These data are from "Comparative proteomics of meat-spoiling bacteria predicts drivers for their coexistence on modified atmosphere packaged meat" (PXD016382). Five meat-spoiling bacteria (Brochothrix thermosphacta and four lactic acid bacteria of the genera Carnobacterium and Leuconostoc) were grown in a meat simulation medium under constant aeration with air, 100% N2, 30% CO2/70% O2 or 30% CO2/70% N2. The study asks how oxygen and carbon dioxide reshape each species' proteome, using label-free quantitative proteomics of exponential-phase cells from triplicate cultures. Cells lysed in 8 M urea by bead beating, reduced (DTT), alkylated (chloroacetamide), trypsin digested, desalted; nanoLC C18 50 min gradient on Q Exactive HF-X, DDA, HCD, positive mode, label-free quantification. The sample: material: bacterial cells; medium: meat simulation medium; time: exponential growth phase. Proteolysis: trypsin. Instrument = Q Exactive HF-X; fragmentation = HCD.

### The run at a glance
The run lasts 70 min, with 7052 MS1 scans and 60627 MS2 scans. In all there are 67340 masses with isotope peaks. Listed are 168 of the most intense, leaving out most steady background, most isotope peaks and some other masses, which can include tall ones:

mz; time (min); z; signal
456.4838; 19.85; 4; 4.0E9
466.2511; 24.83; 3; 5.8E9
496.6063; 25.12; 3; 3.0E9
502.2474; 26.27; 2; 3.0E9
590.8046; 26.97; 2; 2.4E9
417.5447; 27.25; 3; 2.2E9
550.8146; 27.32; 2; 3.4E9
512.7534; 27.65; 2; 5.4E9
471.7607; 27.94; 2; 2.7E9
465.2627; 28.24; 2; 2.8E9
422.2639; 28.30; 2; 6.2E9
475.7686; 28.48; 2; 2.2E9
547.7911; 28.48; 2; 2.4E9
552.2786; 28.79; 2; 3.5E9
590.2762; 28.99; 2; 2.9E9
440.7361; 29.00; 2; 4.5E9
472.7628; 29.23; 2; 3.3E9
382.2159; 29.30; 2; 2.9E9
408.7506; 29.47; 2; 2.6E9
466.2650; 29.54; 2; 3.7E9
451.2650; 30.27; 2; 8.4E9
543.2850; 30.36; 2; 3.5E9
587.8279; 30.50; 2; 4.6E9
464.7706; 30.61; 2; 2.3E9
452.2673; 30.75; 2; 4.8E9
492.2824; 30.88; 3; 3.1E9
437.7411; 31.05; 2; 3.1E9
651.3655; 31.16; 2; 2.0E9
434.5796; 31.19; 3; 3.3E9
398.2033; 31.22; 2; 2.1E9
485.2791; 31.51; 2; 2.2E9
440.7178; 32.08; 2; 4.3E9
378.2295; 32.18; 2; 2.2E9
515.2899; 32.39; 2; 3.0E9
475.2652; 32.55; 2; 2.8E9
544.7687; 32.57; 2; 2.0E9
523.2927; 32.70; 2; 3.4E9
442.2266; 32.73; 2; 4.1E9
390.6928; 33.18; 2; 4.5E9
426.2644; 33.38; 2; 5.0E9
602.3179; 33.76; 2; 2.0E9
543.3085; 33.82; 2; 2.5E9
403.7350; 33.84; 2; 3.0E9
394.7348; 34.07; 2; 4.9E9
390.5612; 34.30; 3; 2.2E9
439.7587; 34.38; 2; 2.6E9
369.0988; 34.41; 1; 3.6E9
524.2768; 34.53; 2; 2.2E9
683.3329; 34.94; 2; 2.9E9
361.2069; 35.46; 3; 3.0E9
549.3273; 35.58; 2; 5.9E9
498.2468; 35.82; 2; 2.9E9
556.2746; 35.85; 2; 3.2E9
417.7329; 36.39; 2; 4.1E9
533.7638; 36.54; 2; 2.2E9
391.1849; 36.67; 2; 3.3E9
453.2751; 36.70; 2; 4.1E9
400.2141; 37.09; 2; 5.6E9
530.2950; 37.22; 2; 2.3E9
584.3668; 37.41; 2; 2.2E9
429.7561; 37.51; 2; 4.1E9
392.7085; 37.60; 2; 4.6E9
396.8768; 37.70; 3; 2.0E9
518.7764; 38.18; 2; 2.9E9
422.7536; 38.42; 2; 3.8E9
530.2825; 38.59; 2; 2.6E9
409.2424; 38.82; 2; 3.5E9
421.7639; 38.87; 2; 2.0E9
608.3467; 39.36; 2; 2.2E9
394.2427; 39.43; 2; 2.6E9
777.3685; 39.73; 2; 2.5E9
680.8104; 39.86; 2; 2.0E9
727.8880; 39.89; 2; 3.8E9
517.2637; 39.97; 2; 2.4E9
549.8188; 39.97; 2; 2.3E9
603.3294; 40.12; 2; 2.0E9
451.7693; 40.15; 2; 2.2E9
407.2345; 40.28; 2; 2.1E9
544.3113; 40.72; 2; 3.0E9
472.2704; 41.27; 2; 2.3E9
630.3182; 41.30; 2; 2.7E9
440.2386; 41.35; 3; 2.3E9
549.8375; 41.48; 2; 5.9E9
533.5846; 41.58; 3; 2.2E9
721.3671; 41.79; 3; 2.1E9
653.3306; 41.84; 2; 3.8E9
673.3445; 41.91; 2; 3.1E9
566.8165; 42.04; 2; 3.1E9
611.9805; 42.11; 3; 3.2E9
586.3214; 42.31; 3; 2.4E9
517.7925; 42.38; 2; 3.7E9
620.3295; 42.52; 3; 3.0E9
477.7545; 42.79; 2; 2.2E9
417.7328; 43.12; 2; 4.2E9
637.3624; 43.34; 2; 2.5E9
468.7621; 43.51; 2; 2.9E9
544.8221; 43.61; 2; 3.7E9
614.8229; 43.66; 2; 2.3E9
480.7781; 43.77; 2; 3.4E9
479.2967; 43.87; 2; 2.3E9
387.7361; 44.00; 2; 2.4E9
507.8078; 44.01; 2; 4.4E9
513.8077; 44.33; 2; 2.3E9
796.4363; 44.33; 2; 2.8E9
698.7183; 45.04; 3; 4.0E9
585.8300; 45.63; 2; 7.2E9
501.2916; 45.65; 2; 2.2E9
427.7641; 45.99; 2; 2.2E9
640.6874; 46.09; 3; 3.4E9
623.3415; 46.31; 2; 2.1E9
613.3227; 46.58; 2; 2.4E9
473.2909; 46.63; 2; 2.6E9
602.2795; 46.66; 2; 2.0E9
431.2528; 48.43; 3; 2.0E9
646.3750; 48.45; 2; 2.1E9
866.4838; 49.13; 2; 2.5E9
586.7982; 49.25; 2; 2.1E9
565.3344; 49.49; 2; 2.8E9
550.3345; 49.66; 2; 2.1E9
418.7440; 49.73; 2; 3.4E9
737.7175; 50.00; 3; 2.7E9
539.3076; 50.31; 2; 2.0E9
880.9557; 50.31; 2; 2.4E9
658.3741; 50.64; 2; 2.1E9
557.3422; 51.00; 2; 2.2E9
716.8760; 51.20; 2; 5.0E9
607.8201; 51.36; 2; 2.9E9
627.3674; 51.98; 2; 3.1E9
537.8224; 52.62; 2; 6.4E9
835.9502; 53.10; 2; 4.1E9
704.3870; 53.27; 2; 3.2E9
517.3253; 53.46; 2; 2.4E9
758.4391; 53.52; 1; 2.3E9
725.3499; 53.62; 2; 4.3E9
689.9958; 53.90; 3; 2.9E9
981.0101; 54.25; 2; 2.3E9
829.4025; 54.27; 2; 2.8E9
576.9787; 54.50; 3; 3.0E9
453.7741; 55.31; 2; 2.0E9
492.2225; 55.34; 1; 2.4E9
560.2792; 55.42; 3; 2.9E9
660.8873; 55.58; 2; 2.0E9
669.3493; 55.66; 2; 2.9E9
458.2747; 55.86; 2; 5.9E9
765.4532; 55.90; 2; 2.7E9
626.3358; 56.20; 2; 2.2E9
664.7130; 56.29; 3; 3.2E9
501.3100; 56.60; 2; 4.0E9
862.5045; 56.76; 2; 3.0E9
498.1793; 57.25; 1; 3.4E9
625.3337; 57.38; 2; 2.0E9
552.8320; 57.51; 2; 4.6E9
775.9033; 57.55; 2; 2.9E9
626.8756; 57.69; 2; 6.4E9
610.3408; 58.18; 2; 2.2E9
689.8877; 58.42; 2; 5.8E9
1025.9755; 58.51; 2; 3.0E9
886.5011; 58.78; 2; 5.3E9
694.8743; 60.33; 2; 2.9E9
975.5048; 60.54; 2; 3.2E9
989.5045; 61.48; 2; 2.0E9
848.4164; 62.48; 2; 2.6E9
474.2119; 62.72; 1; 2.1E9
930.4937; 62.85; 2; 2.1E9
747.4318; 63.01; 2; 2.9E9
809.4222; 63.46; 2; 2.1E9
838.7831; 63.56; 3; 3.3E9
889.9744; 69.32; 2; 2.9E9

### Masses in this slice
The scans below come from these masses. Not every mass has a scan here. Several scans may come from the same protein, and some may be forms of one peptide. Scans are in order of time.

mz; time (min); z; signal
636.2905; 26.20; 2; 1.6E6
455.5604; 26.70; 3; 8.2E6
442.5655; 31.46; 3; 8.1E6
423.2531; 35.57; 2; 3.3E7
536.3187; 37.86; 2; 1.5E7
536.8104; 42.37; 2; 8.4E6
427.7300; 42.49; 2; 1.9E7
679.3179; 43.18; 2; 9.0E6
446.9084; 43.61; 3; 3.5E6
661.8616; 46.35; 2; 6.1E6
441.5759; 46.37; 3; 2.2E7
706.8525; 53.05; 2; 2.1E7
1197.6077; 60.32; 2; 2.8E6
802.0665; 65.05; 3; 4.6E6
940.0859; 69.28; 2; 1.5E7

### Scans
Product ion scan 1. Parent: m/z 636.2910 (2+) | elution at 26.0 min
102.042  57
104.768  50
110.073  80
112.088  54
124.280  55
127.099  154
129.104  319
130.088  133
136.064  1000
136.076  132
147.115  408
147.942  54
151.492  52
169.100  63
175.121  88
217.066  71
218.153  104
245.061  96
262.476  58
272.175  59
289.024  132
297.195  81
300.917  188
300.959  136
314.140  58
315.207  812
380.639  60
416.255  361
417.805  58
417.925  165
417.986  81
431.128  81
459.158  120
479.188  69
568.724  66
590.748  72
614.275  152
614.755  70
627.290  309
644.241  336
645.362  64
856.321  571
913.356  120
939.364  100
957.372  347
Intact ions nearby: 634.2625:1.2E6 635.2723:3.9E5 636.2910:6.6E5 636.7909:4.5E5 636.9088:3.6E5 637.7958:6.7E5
Interpreted peaks: no assignments
Match: no peptide assigned

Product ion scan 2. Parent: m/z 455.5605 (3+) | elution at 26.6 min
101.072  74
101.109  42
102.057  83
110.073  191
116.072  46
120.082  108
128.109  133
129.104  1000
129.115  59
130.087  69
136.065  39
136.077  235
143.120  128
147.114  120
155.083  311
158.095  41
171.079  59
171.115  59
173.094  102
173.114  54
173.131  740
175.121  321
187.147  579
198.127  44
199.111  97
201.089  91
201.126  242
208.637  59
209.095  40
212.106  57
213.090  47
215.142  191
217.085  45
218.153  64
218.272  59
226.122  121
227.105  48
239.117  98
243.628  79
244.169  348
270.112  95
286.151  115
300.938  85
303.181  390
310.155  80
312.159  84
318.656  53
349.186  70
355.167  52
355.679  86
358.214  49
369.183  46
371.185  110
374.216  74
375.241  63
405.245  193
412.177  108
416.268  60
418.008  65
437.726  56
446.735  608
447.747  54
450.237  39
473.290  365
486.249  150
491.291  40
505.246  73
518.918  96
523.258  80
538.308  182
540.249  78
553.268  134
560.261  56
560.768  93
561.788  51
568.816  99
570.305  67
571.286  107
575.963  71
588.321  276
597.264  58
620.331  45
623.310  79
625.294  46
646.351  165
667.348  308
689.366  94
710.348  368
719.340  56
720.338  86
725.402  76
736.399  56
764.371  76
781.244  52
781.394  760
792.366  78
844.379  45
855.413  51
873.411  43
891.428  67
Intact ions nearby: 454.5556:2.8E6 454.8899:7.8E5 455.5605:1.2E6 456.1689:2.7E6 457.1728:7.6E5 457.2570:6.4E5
Interpreted peaks: no assignments
Match: unknown

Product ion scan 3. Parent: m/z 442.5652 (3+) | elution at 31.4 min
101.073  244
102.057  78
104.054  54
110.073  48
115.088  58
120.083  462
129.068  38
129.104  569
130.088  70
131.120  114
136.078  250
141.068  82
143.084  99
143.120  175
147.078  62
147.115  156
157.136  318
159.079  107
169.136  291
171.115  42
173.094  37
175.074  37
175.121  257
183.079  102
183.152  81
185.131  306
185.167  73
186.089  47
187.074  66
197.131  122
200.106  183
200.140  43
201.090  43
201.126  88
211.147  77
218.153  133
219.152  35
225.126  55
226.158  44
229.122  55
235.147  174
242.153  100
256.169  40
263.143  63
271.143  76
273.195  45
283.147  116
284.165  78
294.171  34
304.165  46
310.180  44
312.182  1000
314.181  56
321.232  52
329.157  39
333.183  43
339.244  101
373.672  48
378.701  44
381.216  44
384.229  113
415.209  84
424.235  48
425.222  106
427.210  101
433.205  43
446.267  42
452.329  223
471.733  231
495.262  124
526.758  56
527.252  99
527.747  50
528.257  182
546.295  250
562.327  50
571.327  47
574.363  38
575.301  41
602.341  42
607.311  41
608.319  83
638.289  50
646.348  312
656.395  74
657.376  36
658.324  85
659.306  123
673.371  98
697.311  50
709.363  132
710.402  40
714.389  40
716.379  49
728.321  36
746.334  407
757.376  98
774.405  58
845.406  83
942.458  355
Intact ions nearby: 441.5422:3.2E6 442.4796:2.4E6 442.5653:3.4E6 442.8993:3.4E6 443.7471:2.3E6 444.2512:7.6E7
Interpreted peaks: 101.073 imm(Q) | 104.054 imm(M) | 110.073 imm(H) | 157.136 a2 | 175.121 y1 | 185.131 b2 | 256.169 b3 | 271.143 internal-AAQ | 284.165 internal-PVS | 294.171 y2-H2O | 312.182 y2 | 373.672 y6++ | 384.229 b4 | 415.209 internal-PVSM | 427.210 y3 | 471.733 y8++ | 526.758 y9-H2O++ | 527.252 y9-NH3++ | 528.257 y4 | 659.306 y5 | 728.321 y6-H2O | 746.334 y6 | 845.406 y7 | 942.458 y8
Match: IAAQPVSMTDHR (0.99)
Protein: YpmS family protein (KII88_06220, A0AB35FZM0)

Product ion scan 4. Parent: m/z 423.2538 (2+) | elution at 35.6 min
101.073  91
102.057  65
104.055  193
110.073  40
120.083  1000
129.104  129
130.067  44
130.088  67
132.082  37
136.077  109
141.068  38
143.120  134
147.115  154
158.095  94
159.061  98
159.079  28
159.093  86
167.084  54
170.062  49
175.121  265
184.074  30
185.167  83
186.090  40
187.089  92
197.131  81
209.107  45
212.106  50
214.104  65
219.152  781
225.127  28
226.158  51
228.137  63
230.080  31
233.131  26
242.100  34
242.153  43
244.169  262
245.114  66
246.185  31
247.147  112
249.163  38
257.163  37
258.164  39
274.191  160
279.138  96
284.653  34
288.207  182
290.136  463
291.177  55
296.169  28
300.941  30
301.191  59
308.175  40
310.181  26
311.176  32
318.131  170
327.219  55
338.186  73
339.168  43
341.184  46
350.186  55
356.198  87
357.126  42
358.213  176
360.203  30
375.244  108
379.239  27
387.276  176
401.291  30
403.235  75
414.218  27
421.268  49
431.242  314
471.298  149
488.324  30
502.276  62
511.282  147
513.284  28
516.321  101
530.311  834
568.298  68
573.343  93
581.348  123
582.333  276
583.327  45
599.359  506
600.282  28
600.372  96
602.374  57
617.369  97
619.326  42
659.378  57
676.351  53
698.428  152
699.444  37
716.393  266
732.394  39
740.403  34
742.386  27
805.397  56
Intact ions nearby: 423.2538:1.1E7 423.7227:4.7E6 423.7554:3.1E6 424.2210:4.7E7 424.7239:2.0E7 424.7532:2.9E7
Interpreted peaks: 101.073 imm(Q) | 120.083 imm(F) | 129.104 y1-H2O | 130.088 y1-NH3 | 147.115 y1 | 219.152 a2 | 226.158 y2-H2O | 244.169 y2 | 247.147 b2 | 341.184 y3-NH3 | 356.198 internal-QIN | 358.213 y3 | 471.298 y4 | 582.333 y5-NH3 | 599.359 y5 | 698.428 y6
Match: FVQINPK (0.99)
Protein: YpmS family protein (KII88_06220, A0AB35FZM0)
Another precursor seems to contribute: MWVANAR (2+), giving 175.121 y1 | 318.131 b2 | 360.203 y3 | 431.242 y4 | 530.311 y5 | 716.393 y6

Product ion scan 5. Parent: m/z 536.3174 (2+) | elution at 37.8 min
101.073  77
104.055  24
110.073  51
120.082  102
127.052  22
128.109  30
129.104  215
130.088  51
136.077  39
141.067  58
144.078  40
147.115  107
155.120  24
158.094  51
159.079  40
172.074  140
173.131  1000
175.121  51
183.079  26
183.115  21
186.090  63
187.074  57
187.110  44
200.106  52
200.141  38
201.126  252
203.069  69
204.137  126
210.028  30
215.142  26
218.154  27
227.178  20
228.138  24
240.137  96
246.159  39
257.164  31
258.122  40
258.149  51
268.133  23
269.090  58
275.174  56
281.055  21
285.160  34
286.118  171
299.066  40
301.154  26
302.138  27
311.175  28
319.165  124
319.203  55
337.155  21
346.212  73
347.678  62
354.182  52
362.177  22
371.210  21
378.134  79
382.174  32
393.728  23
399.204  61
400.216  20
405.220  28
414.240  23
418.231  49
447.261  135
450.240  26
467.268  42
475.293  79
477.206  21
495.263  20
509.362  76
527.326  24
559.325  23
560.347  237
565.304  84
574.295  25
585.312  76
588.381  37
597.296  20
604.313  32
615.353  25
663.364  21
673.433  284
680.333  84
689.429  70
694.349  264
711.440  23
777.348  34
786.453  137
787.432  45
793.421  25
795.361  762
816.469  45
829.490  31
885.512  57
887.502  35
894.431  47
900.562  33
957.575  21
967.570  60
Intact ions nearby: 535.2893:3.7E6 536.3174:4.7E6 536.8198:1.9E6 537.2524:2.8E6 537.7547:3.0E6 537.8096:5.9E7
Interpreted peaks: 101.073 imm(Q) | 129.104 y1-H2O | 130.088 y1-NH3 | 144.078 a2 | 147.115 y1 | 172.074 b2 | 257.164 y2-H2O | 258.122 a3 | 258.149 y2-NH3 | 269.090 b3-NH3 | 275.174 y2 | 285.160 internal-GNI | 286.118 b3 | 301.154 internal-TAQ | 346.212 y3 | 371.210 a4 | 382.174 b4-NH3 | 399.204 b4 | 414.240 internal-LTAQ | 447.261 y4 | 495.263 b5-NH3 | 560.347 y5 | 673.433 y6 | 900.562 y8 | 957.575 y9
Match: NGNIILTAQK (0.99)
Protein: YpmS family protein (KII88_06220, A0AB35FZM0)

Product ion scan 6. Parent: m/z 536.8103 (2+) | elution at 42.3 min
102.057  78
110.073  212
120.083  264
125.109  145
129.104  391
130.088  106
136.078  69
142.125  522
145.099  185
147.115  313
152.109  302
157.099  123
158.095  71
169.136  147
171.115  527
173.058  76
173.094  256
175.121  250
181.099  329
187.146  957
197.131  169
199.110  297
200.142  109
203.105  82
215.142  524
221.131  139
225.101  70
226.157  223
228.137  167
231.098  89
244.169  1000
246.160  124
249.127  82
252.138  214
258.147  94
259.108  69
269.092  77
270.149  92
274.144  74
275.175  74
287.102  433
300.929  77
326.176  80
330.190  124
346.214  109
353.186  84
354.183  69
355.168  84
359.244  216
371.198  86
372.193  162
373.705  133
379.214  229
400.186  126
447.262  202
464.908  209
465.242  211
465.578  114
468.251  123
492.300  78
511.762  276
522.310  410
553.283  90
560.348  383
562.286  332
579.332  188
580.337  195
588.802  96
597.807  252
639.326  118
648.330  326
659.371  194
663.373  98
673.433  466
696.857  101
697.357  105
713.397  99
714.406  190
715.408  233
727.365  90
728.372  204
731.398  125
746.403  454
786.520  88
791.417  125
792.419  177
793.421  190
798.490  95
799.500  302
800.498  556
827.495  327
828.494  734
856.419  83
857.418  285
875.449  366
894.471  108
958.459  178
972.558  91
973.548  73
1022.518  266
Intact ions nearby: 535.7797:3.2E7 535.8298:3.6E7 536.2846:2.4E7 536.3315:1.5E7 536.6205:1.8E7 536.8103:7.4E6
Compared with scan 5, this peptide measures about 0.99 Da heavier. The peaks in common include that scan's y1, y2, y3, y4, y5 and y6. Moved by the same mass: that scan's b2 to 173.058, b3 to 287.102, b4 to 400.186.
Interpreted peaks: 129.104 y1-H2O | 130.088 y1-NH3 | 147.115 y1 | 173.058 b2 | 258.147 y2-NH3 | 259.108 a3 | 269.092 b3-H2O | 275.175 y2 | 287.102 b3 | 346.214 y3 | 372.193 a4 | 400.186 b4 | 447.262 y4 | 560.348 y5 | 673.433 y6 | 786.520 y7
Match: N[Deamidated]GNIILTAQK (0.90)
Protein: YpmS family protein (KII88_06220, A0AB35FZM0)

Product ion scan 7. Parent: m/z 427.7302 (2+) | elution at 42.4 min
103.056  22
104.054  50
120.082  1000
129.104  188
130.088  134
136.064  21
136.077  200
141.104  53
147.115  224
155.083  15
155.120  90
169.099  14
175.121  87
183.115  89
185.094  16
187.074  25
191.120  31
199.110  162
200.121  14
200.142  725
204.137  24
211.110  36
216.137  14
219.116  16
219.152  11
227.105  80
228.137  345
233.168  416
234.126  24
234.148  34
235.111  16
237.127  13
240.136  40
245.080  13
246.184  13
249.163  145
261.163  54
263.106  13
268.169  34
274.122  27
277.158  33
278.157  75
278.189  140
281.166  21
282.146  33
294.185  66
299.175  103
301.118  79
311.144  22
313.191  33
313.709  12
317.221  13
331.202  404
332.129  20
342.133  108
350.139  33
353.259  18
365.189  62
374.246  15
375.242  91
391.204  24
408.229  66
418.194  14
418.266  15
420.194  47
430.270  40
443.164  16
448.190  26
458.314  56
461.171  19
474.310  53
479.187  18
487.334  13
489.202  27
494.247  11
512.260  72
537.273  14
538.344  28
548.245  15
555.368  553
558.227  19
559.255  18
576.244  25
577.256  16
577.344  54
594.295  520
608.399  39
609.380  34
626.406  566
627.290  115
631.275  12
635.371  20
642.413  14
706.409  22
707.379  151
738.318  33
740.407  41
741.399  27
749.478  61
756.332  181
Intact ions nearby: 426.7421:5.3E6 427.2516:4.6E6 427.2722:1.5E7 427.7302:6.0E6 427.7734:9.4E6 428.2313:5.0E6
Interpreted peaks: 120.082 imm(F) | 129.104 y1-H2O | 130.088 y1-NH3 | 147.115 y1 | 233.168 a2 | 261.163 b2 | 277.158 y2-NH3 | 294.185 y2 | 301.118 internal-GEN | 391.204 y3-NH3 | 408.229 y3 | 448.190 internal-GENF | 537.273 y4 | 594.295 y5 | 707.379 y6
Match: FLGENFK (0.99)
Protein: YpmS family protein (KII88_06220, A0AB35FZM0)
Another precursor seems to contribute: NIAPGLIR (2+), giving 175.121 y1 | 228.137 b2 | 299.175 b3 | 458.314 y4 | 555.368 y5 | 626.406 y6

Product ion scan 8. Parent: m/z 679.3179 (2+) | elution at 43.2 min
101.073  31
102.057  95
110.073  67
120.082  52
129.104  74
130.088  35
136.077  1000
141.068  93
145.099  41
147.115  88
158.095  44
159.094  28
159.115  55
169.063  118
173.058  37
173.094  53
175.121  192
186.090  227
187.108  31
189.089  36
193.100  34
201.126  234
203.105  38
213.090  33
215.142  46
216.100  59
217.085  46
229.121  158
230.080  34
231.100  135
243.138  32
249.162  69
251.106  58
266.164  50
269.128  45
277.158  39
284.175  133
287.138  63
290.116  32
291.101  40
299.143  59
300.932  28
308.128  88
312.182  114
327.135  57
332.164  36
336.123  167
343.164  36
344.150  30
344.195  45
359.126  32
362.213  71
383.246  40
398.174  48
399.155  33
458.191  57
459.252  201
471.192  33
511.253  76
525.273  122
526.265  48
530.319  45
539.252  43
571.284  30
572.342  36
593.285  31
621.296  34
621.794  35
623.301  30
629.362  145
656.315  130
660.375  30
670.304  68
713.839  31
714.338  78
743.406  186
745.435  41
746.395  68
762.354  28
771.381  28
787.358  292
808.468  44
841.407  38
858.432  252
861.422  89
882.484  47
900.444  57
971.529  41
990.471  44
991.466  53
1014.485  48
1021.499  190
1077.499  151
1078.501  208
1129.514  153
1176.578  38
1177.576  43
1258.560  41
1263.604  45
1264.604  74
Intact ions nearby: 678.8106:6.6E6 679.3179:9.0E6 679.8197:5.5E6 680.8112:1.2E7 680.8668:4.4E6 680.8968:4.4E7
Interpreted peaks: 102.057 imm(E) | 129.104 y1-H2O | 130.088 y1-NH3 | 136.077 imm(Y) | 147.115 y1 | 201.126 a2 | 216.100 internal-GSA | 229.121 b2 | 290.116 internal-YGS-H2O | 308.128 internal-YGS | 343.164 internal-DNI | 344.150 b3 | 344.195 y4-H2O | 359.126 internal-EDN | 458.191 b4 | 525.273 y5 | 571.284 b5 | 656.315 y6 | 787.358 y7 | 900.444 y8 | 1014.485 y9 | 1129.514 y10 | 1258.560 y11
Match: VEDNIMMYGSAK (0.99)
Protein: YpmS family protein (KII88_06220, A0AB35FZM0)

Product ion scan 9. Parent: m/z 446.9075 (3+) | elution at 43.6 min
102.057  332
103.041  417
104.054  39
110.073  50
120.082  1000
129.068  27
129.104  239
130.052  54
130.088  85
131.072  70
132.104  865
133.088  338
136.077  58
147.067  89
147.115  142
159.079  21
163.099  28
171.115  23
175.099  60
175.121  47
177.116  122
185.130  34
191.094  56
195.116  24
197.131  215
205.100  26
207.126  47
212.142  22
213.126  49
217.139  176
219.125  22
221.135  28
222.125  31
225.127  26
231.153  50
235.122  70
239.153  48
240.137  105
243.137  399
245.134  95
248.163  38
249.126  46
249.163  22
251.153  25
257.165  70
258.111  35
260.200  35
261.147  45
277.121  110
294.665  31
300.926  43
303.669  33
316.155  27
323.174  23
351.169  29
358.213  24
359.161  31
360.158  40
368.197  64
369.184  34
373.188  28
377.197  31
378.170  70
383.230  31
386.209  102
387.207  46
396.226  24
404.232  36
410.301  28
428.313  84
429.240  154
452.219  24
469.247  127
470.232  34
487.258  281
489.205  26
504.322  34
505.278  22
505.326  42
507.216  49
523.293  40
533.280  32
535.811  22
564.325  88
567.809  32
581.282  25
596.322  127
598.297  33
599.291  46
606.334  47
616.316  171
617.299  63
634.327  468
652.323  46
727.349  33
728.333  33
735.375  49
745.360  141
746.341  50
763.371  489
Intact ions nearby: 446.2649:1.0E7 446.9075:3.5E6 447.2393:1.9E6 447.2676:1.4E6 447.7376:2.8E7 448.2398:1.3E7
Interpreted peaks: 102.057 imm(E) | 104.054 imm(M) | 120.082 imm(F) | 129.104 y1-H2O | 130.088 y1-NH3 | 147.115 y1 | 205.100 b2 | 248.163 y2 | 535.811 y9-CH4SO++ | 564.325 y10-CH4SO++ | 567.809 y9++ | 596.322 y10++
Match: FGMM[Oxidation]LRPEITK (0.50); else FGM[Oxidation]MLRPEITK (0.35)
Localization is not certain.
Protein: YpmS family protein (KII88_06220, A0AB35FZM0)

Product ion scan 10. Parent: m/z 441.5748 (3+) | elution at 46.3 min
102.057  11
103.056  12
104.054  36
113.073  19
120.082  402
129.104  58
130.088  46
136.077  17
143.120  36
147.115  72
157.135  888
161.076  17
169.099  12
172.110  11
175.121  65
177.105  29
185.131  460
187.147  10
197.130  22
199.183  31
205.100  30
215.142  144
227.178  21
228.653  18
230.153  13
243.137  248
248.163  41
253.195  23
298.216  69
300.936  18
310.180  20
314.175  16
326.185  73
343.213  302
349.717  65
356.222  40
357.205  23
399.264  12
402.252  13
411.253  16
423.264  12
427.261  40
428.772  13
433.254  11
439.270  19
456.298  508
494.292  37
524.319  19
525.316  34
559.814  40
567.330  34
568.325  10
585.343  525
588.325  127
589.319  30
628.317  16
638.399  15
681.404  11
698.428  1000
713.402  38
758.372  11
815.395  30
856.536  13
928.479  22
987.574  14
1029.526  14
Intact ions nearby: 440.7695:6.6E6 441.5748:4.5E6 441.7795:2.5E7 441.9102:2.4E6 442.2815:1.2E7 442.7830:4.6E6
Interpreted peaks: 102.057 imm(E) | 104.054 imm(M) | 120.082 imm(F) | 129.104 y1-H2O | 130.088 y1-NH3 | 147.115 y1 | 177.105 a2 | 205.100 b2 | 230.153 y2-H2O | 248.163 y2 | 428.772 y7++ | 494.292 y8++ | 559.814 y9++ | 588.325 y10++ | 856.536 y7 | 987.574 y8
Match: FGMMLRPEITK (0.99)
Protein: YpmS family protein (KII88_06220, A0AB35FZM0)

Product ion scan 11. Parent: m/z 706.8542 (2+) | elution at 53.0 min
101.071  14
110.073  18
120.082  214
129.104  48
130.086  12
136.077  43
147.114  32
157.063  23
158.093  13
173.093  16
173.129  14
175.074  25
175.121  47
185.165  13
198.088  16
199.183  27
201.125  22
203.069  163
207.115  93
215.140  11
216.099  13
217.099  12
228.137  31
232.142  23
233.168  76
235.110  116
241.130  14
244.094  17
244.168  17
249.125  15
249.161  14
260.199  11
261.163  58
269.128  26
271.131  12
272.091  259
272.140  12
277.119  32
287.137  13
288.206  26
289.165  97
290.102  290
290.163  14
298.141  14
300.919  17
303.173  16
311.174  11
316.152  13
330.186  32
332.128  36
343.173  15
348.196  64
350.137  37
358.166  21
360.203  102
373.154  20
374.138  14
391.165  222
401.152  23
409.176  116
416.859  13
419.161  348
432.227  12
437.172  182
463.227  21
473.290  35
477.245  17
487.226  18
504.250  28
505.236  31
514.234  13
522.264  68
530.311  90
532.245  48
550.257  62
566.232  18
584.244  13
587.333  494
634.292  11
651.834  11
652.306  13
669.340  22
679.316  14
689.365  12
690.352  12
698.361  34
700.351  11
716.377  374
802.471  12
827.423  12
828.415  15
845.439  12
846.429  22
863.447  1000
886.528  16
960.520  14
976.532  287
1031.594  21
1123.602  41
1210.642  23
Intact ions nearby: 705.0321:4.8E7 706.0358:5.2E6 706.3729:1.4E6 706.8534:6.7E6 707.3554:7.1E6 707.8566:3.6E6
Interpreted peaks: 120.082 imm(F) | 158.093 y1-NH3 | 175.074 a2 | 175.121 y1 | 203.069 b2 | 207.115 internal-SF-CO | 217.099 internal-SF-H2O | 228.137 internal-GGL | 232.142 y2 | 233.168 internal-FI-CO | 235.110 internal-SF | 244.094 internal-EGG | 249.125 internal-FE-CO | 261.163 internal-FI | 272.091 b3-H2O | 272.140 y3-NH3 | 277.119 internal-FE | 289.165 y3 | 290.102 b3 | 330.186 internal-SFI-H2O | 332.128 internal-DSF-H2O | 343.173 y4-NH3 | 348.196 internal-SFI | 350.137 internal-DSF | 360.203 y4 | 391.165 internal-FEGG | 409.176 a4 | 419.161 b4-H2O | 432.227 y9++ | 437.172 b4 | 463.227 internal-DSFI | 473.290 y5 | 522.264 a5 | 530.311 y6 | 532.245 b5-H2O | 550.257 b5 | 587.333 y7 | 679.316 b6-H2O | 698.361 y8-H2O | 716.377 y8 | 845.439 y9-H2O | 846.429 y9-NH3 | 863.447 y9 | 976.532 y10 | 1123.602 y11 | 1210.642 y12
Match: SDSFIFEGGLAGGR (0.99)
Protein: YpmS family protein (KII88_06220, A0AB35FZM0)

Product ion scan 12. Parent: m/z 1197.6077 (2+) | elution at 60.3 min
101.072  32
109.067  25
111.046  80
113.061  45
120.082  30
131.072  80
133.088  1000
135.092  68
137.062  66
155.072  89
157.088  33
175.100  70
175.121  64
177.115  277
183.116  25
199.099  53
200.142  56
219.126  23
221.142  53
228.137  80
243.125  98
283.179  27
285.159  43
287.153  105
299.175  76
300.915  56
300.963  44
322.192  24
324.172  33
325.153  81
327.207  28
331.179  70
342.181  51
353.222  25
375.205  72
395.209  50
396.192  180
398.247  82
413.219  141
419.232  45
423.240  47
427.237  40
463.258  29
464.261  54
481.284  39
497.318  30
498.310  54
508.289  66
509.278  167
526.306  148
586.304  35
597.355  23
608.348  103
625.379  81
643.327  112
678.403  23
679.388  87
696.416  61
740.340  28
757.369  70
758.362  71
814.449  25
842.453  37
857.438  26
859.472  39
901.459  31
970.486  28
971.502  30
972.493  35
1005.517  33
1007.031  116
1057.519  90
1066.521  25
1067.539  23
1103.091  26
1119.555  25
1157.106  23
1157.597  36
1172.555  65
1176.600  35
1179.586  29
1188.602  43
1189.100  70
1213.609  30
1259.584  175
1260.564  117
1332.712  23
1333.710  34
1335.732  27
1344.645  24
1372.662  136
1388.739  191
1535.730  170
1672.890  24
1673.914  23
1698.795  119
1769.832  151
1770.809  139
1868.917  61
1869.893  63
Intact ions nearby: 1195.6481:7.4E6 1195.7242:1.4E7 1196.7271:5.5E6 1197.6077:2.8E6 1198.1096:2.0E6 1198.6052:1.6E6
Interpreted peaks: 101.072 a1 | 120.082 imm(F) | 175.121 y1 | 200.142 a2 | 228.137 b2 | 285.159 internal-VNA | 299.175 internal-NAL | 322.192 y2 | 324.172 b3-H2O | 325.153 b3-NH3 | 342.181 b3 | 395.209 b4-H2O | 396.192 b4-NH3 | 398.247 internal-VNAL | 413.219 b4 | 423.240 y3 | 498.310 a5 | 508.289 b5-H2O | 509.278 b5-NH3 | 526.306 b5 | 586.304 y4 | 608.348 b6-NH3 | 625.379 b6 | 643.327 y5 | 678.403 b7-H2O | 679.388 b7-NH3 | 696.416 b7 | 740.340 y6-NH3 | 757.369 y6 | 842.453 b8-NH3 | 859.472 b8 | 970.486 y8 | 1005.517 b9-NH3 | 1057.519 y9 | 1172.555 y10 | 1188.602 prec-H2O++ | 1189.100 prec-NH3++ | 1259.584 y11 | 1372.662 y12 | 1535.730 y13 | 1698.795 y14 | 1769.832 y15 | 1868.917 y16
Match: QVNALVAYYLSDSNVNGYTFR (0.99)
Protein: YpmS family protein (KII88_06220, A0AB35FZM0)

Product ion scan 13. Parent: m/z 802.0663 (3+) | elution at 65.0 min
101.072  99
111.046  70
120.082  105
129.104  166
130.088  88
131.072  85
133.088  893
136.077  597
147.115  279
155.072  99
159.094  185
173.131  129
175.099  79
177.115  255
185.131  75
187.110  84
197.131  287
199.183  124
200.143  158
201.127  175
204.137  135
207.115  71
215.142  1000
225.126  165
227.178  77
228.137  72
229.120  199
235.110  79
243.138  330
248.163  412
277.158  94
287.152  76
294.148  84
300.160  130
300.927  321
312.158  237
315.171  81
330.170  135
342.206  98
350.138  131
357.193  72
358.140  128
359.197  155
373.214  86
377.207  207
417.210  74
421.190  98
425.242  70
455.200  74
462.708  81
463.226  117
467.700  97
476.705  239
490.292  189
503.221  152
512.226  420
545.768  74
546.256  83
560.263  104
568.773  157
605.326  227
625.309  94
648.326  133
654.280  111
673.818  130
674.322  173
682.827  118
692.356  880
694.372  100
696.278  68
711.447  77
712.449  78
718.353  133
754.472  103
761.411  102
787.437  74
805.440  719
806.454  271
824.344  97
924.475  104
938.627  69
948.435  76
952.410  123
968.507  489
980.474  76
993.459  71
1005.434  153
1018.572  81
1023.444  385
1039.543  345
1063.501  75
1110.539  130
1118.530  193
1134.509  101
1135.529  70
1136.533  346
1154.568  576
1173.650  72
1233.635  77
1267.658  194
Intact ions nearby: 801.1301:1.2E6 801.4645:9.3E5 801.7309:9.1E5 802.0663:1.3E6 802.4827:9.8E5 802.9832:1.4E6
Interpreted peaks: no assignments
Match: unassigned

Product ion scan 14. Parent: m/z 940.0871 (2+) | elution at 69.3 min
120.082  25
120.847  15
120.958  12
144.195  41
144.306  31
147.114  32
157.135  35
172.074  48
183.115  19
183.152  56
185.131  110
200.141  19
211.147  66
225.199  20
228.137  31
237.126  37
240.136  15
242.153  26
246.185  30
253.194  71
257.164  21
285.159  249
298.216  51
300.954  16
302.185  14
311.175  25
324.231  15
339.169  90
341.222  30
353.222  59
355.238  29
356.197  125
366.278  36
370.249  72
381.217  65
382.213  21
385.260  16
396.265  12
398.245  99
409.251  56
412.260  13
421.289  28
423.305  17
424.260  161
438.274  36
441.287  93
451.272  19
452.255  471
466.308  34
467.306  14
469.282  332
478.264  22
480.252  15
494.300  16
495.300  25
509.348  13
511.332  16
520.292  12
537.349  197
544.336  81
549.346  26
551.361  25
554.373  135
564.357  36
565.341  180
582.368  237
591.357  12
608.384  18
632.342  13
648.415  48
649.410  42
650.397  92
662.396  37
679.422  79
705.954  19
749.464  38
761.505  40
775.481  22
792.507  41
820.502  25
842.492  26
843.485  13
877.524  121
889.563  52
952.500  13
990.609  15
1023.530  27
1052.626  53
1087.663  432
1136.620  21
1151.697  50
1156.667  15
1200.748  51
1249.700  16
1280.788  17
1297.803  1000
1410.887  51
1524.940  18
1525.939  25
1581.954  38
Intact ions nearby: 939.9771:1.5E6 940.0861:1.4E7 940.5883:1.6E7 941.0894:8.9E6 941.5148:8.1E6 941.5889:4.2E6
Interpreted peaks: 147.114 y1 | 157.135 a2 | 172.074 internal-GN | 183.152 internal-LP-CO | 185.131 b2 | 200.141 internal-NL-CO | 211.147 internal-LP | 228.137 internal-NL | 242.153 internal-LQ | 246.185 y2 | 285.159 internal-IGN | 298.216 b3 | 324.231 internal-LPL | 341.222 internal-VLQ | 355.238 b4 | 356.197 internal-AIGN | 382.213 internal-GNLP | 398.245 internal-IGNL | 409.251 y3 | 412.260 internal-AVLQ | 421.289 internal-LPLP | 438.274 internal-NLPL | 441.287 a5 | 451.272 b5-H2O | 452.255 b5-NH3 | 469.282 b5 | 544.336 y10++ | 549.346 internal-PLPIGA | 551.361 internal-PIGAVL | 554.373 a6 | 564.357 b6-H2O | 565.341 b6-NH3 | 582.368 b6 | 649.410 y12++ | 650.397 y5 | 662.396 b7-NH3 | 679.422 b7 | 705.954 y13++ | 749.464 y6 | 775.481 b8-NH3 | 792.507 b8 | 820.502 y7 | 877.524 y8 | 889.563 b9 | 990.609 y9 | 1087.663 y10 | 1200.748 y11 | 1280.788 y12-NH3 | 1297.803 y12 | 1410.887 y13 | 1524.940 y14 | 1525.939 y14 M+1 | 1581.954 y15
Match: LAIGNLPLPIGAVLQYVK (0.99)
Protein: YpmS family protein (KII88_06220, A0AB35FZM0)

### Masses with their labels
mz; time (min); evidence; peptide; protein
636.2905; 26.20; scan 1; not assigned; -
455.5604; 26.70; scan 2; not assigned; -
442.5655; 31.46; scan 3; IAAQPVSMTDHR; YpmS family protein (A0AB35FZM0)
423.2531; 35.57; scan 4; FVQINPK; YpmS family protein (A0AB35FZM0)
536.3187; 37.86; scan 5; NGNIILTAQK; YpmS family protein (A0AB35FZM0)
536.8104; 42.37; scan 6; N[Deamidated]GNIILTAQK; YpmS family protein (A0AB35FZM0)
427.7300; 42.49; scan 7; FLGENFK; YpmS family protein (A0AB35FZM0)
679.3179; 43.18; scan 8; VEDNIMMYGSAK; YpmS family protein (A0AB35FZM0)
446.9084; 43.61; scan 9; FGMM[Oxidation]LRPEITK (site uncertain); YpmS family protein (A0AB35FZM0)
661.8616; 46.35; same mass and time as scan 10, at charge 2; FGMMLRPEITK; YpmS family protein (A0AB35FZM0)
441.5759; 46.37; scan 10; FGMMLRPEITK; YpmS family protein (A0AB35FZM0)
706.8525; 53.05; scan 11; SDSFIFEGGLAGGR; YpmS family protein (A0AB35FZM0)
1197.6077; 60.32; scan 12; QVNALVAYYLSDSNVNGYTFR; YpmS family protein (A0AB35FZM0)
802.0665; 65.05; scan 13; not assigned; -
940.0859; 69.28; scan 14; LAIGNLPLPIGAVLQYVK; YpmS family protein (A0AB35FZM0)

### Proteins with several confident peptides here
- Scans 3, 4, 5, 6, 7, 8, 9, 10, 11, 12 and 14: 9 peptides of YpmS family protein (KII88_06220, A0AB35FZM0). These scans cover residues 40-51, 69-147, 155-161 and 189-202 of its 203 residues.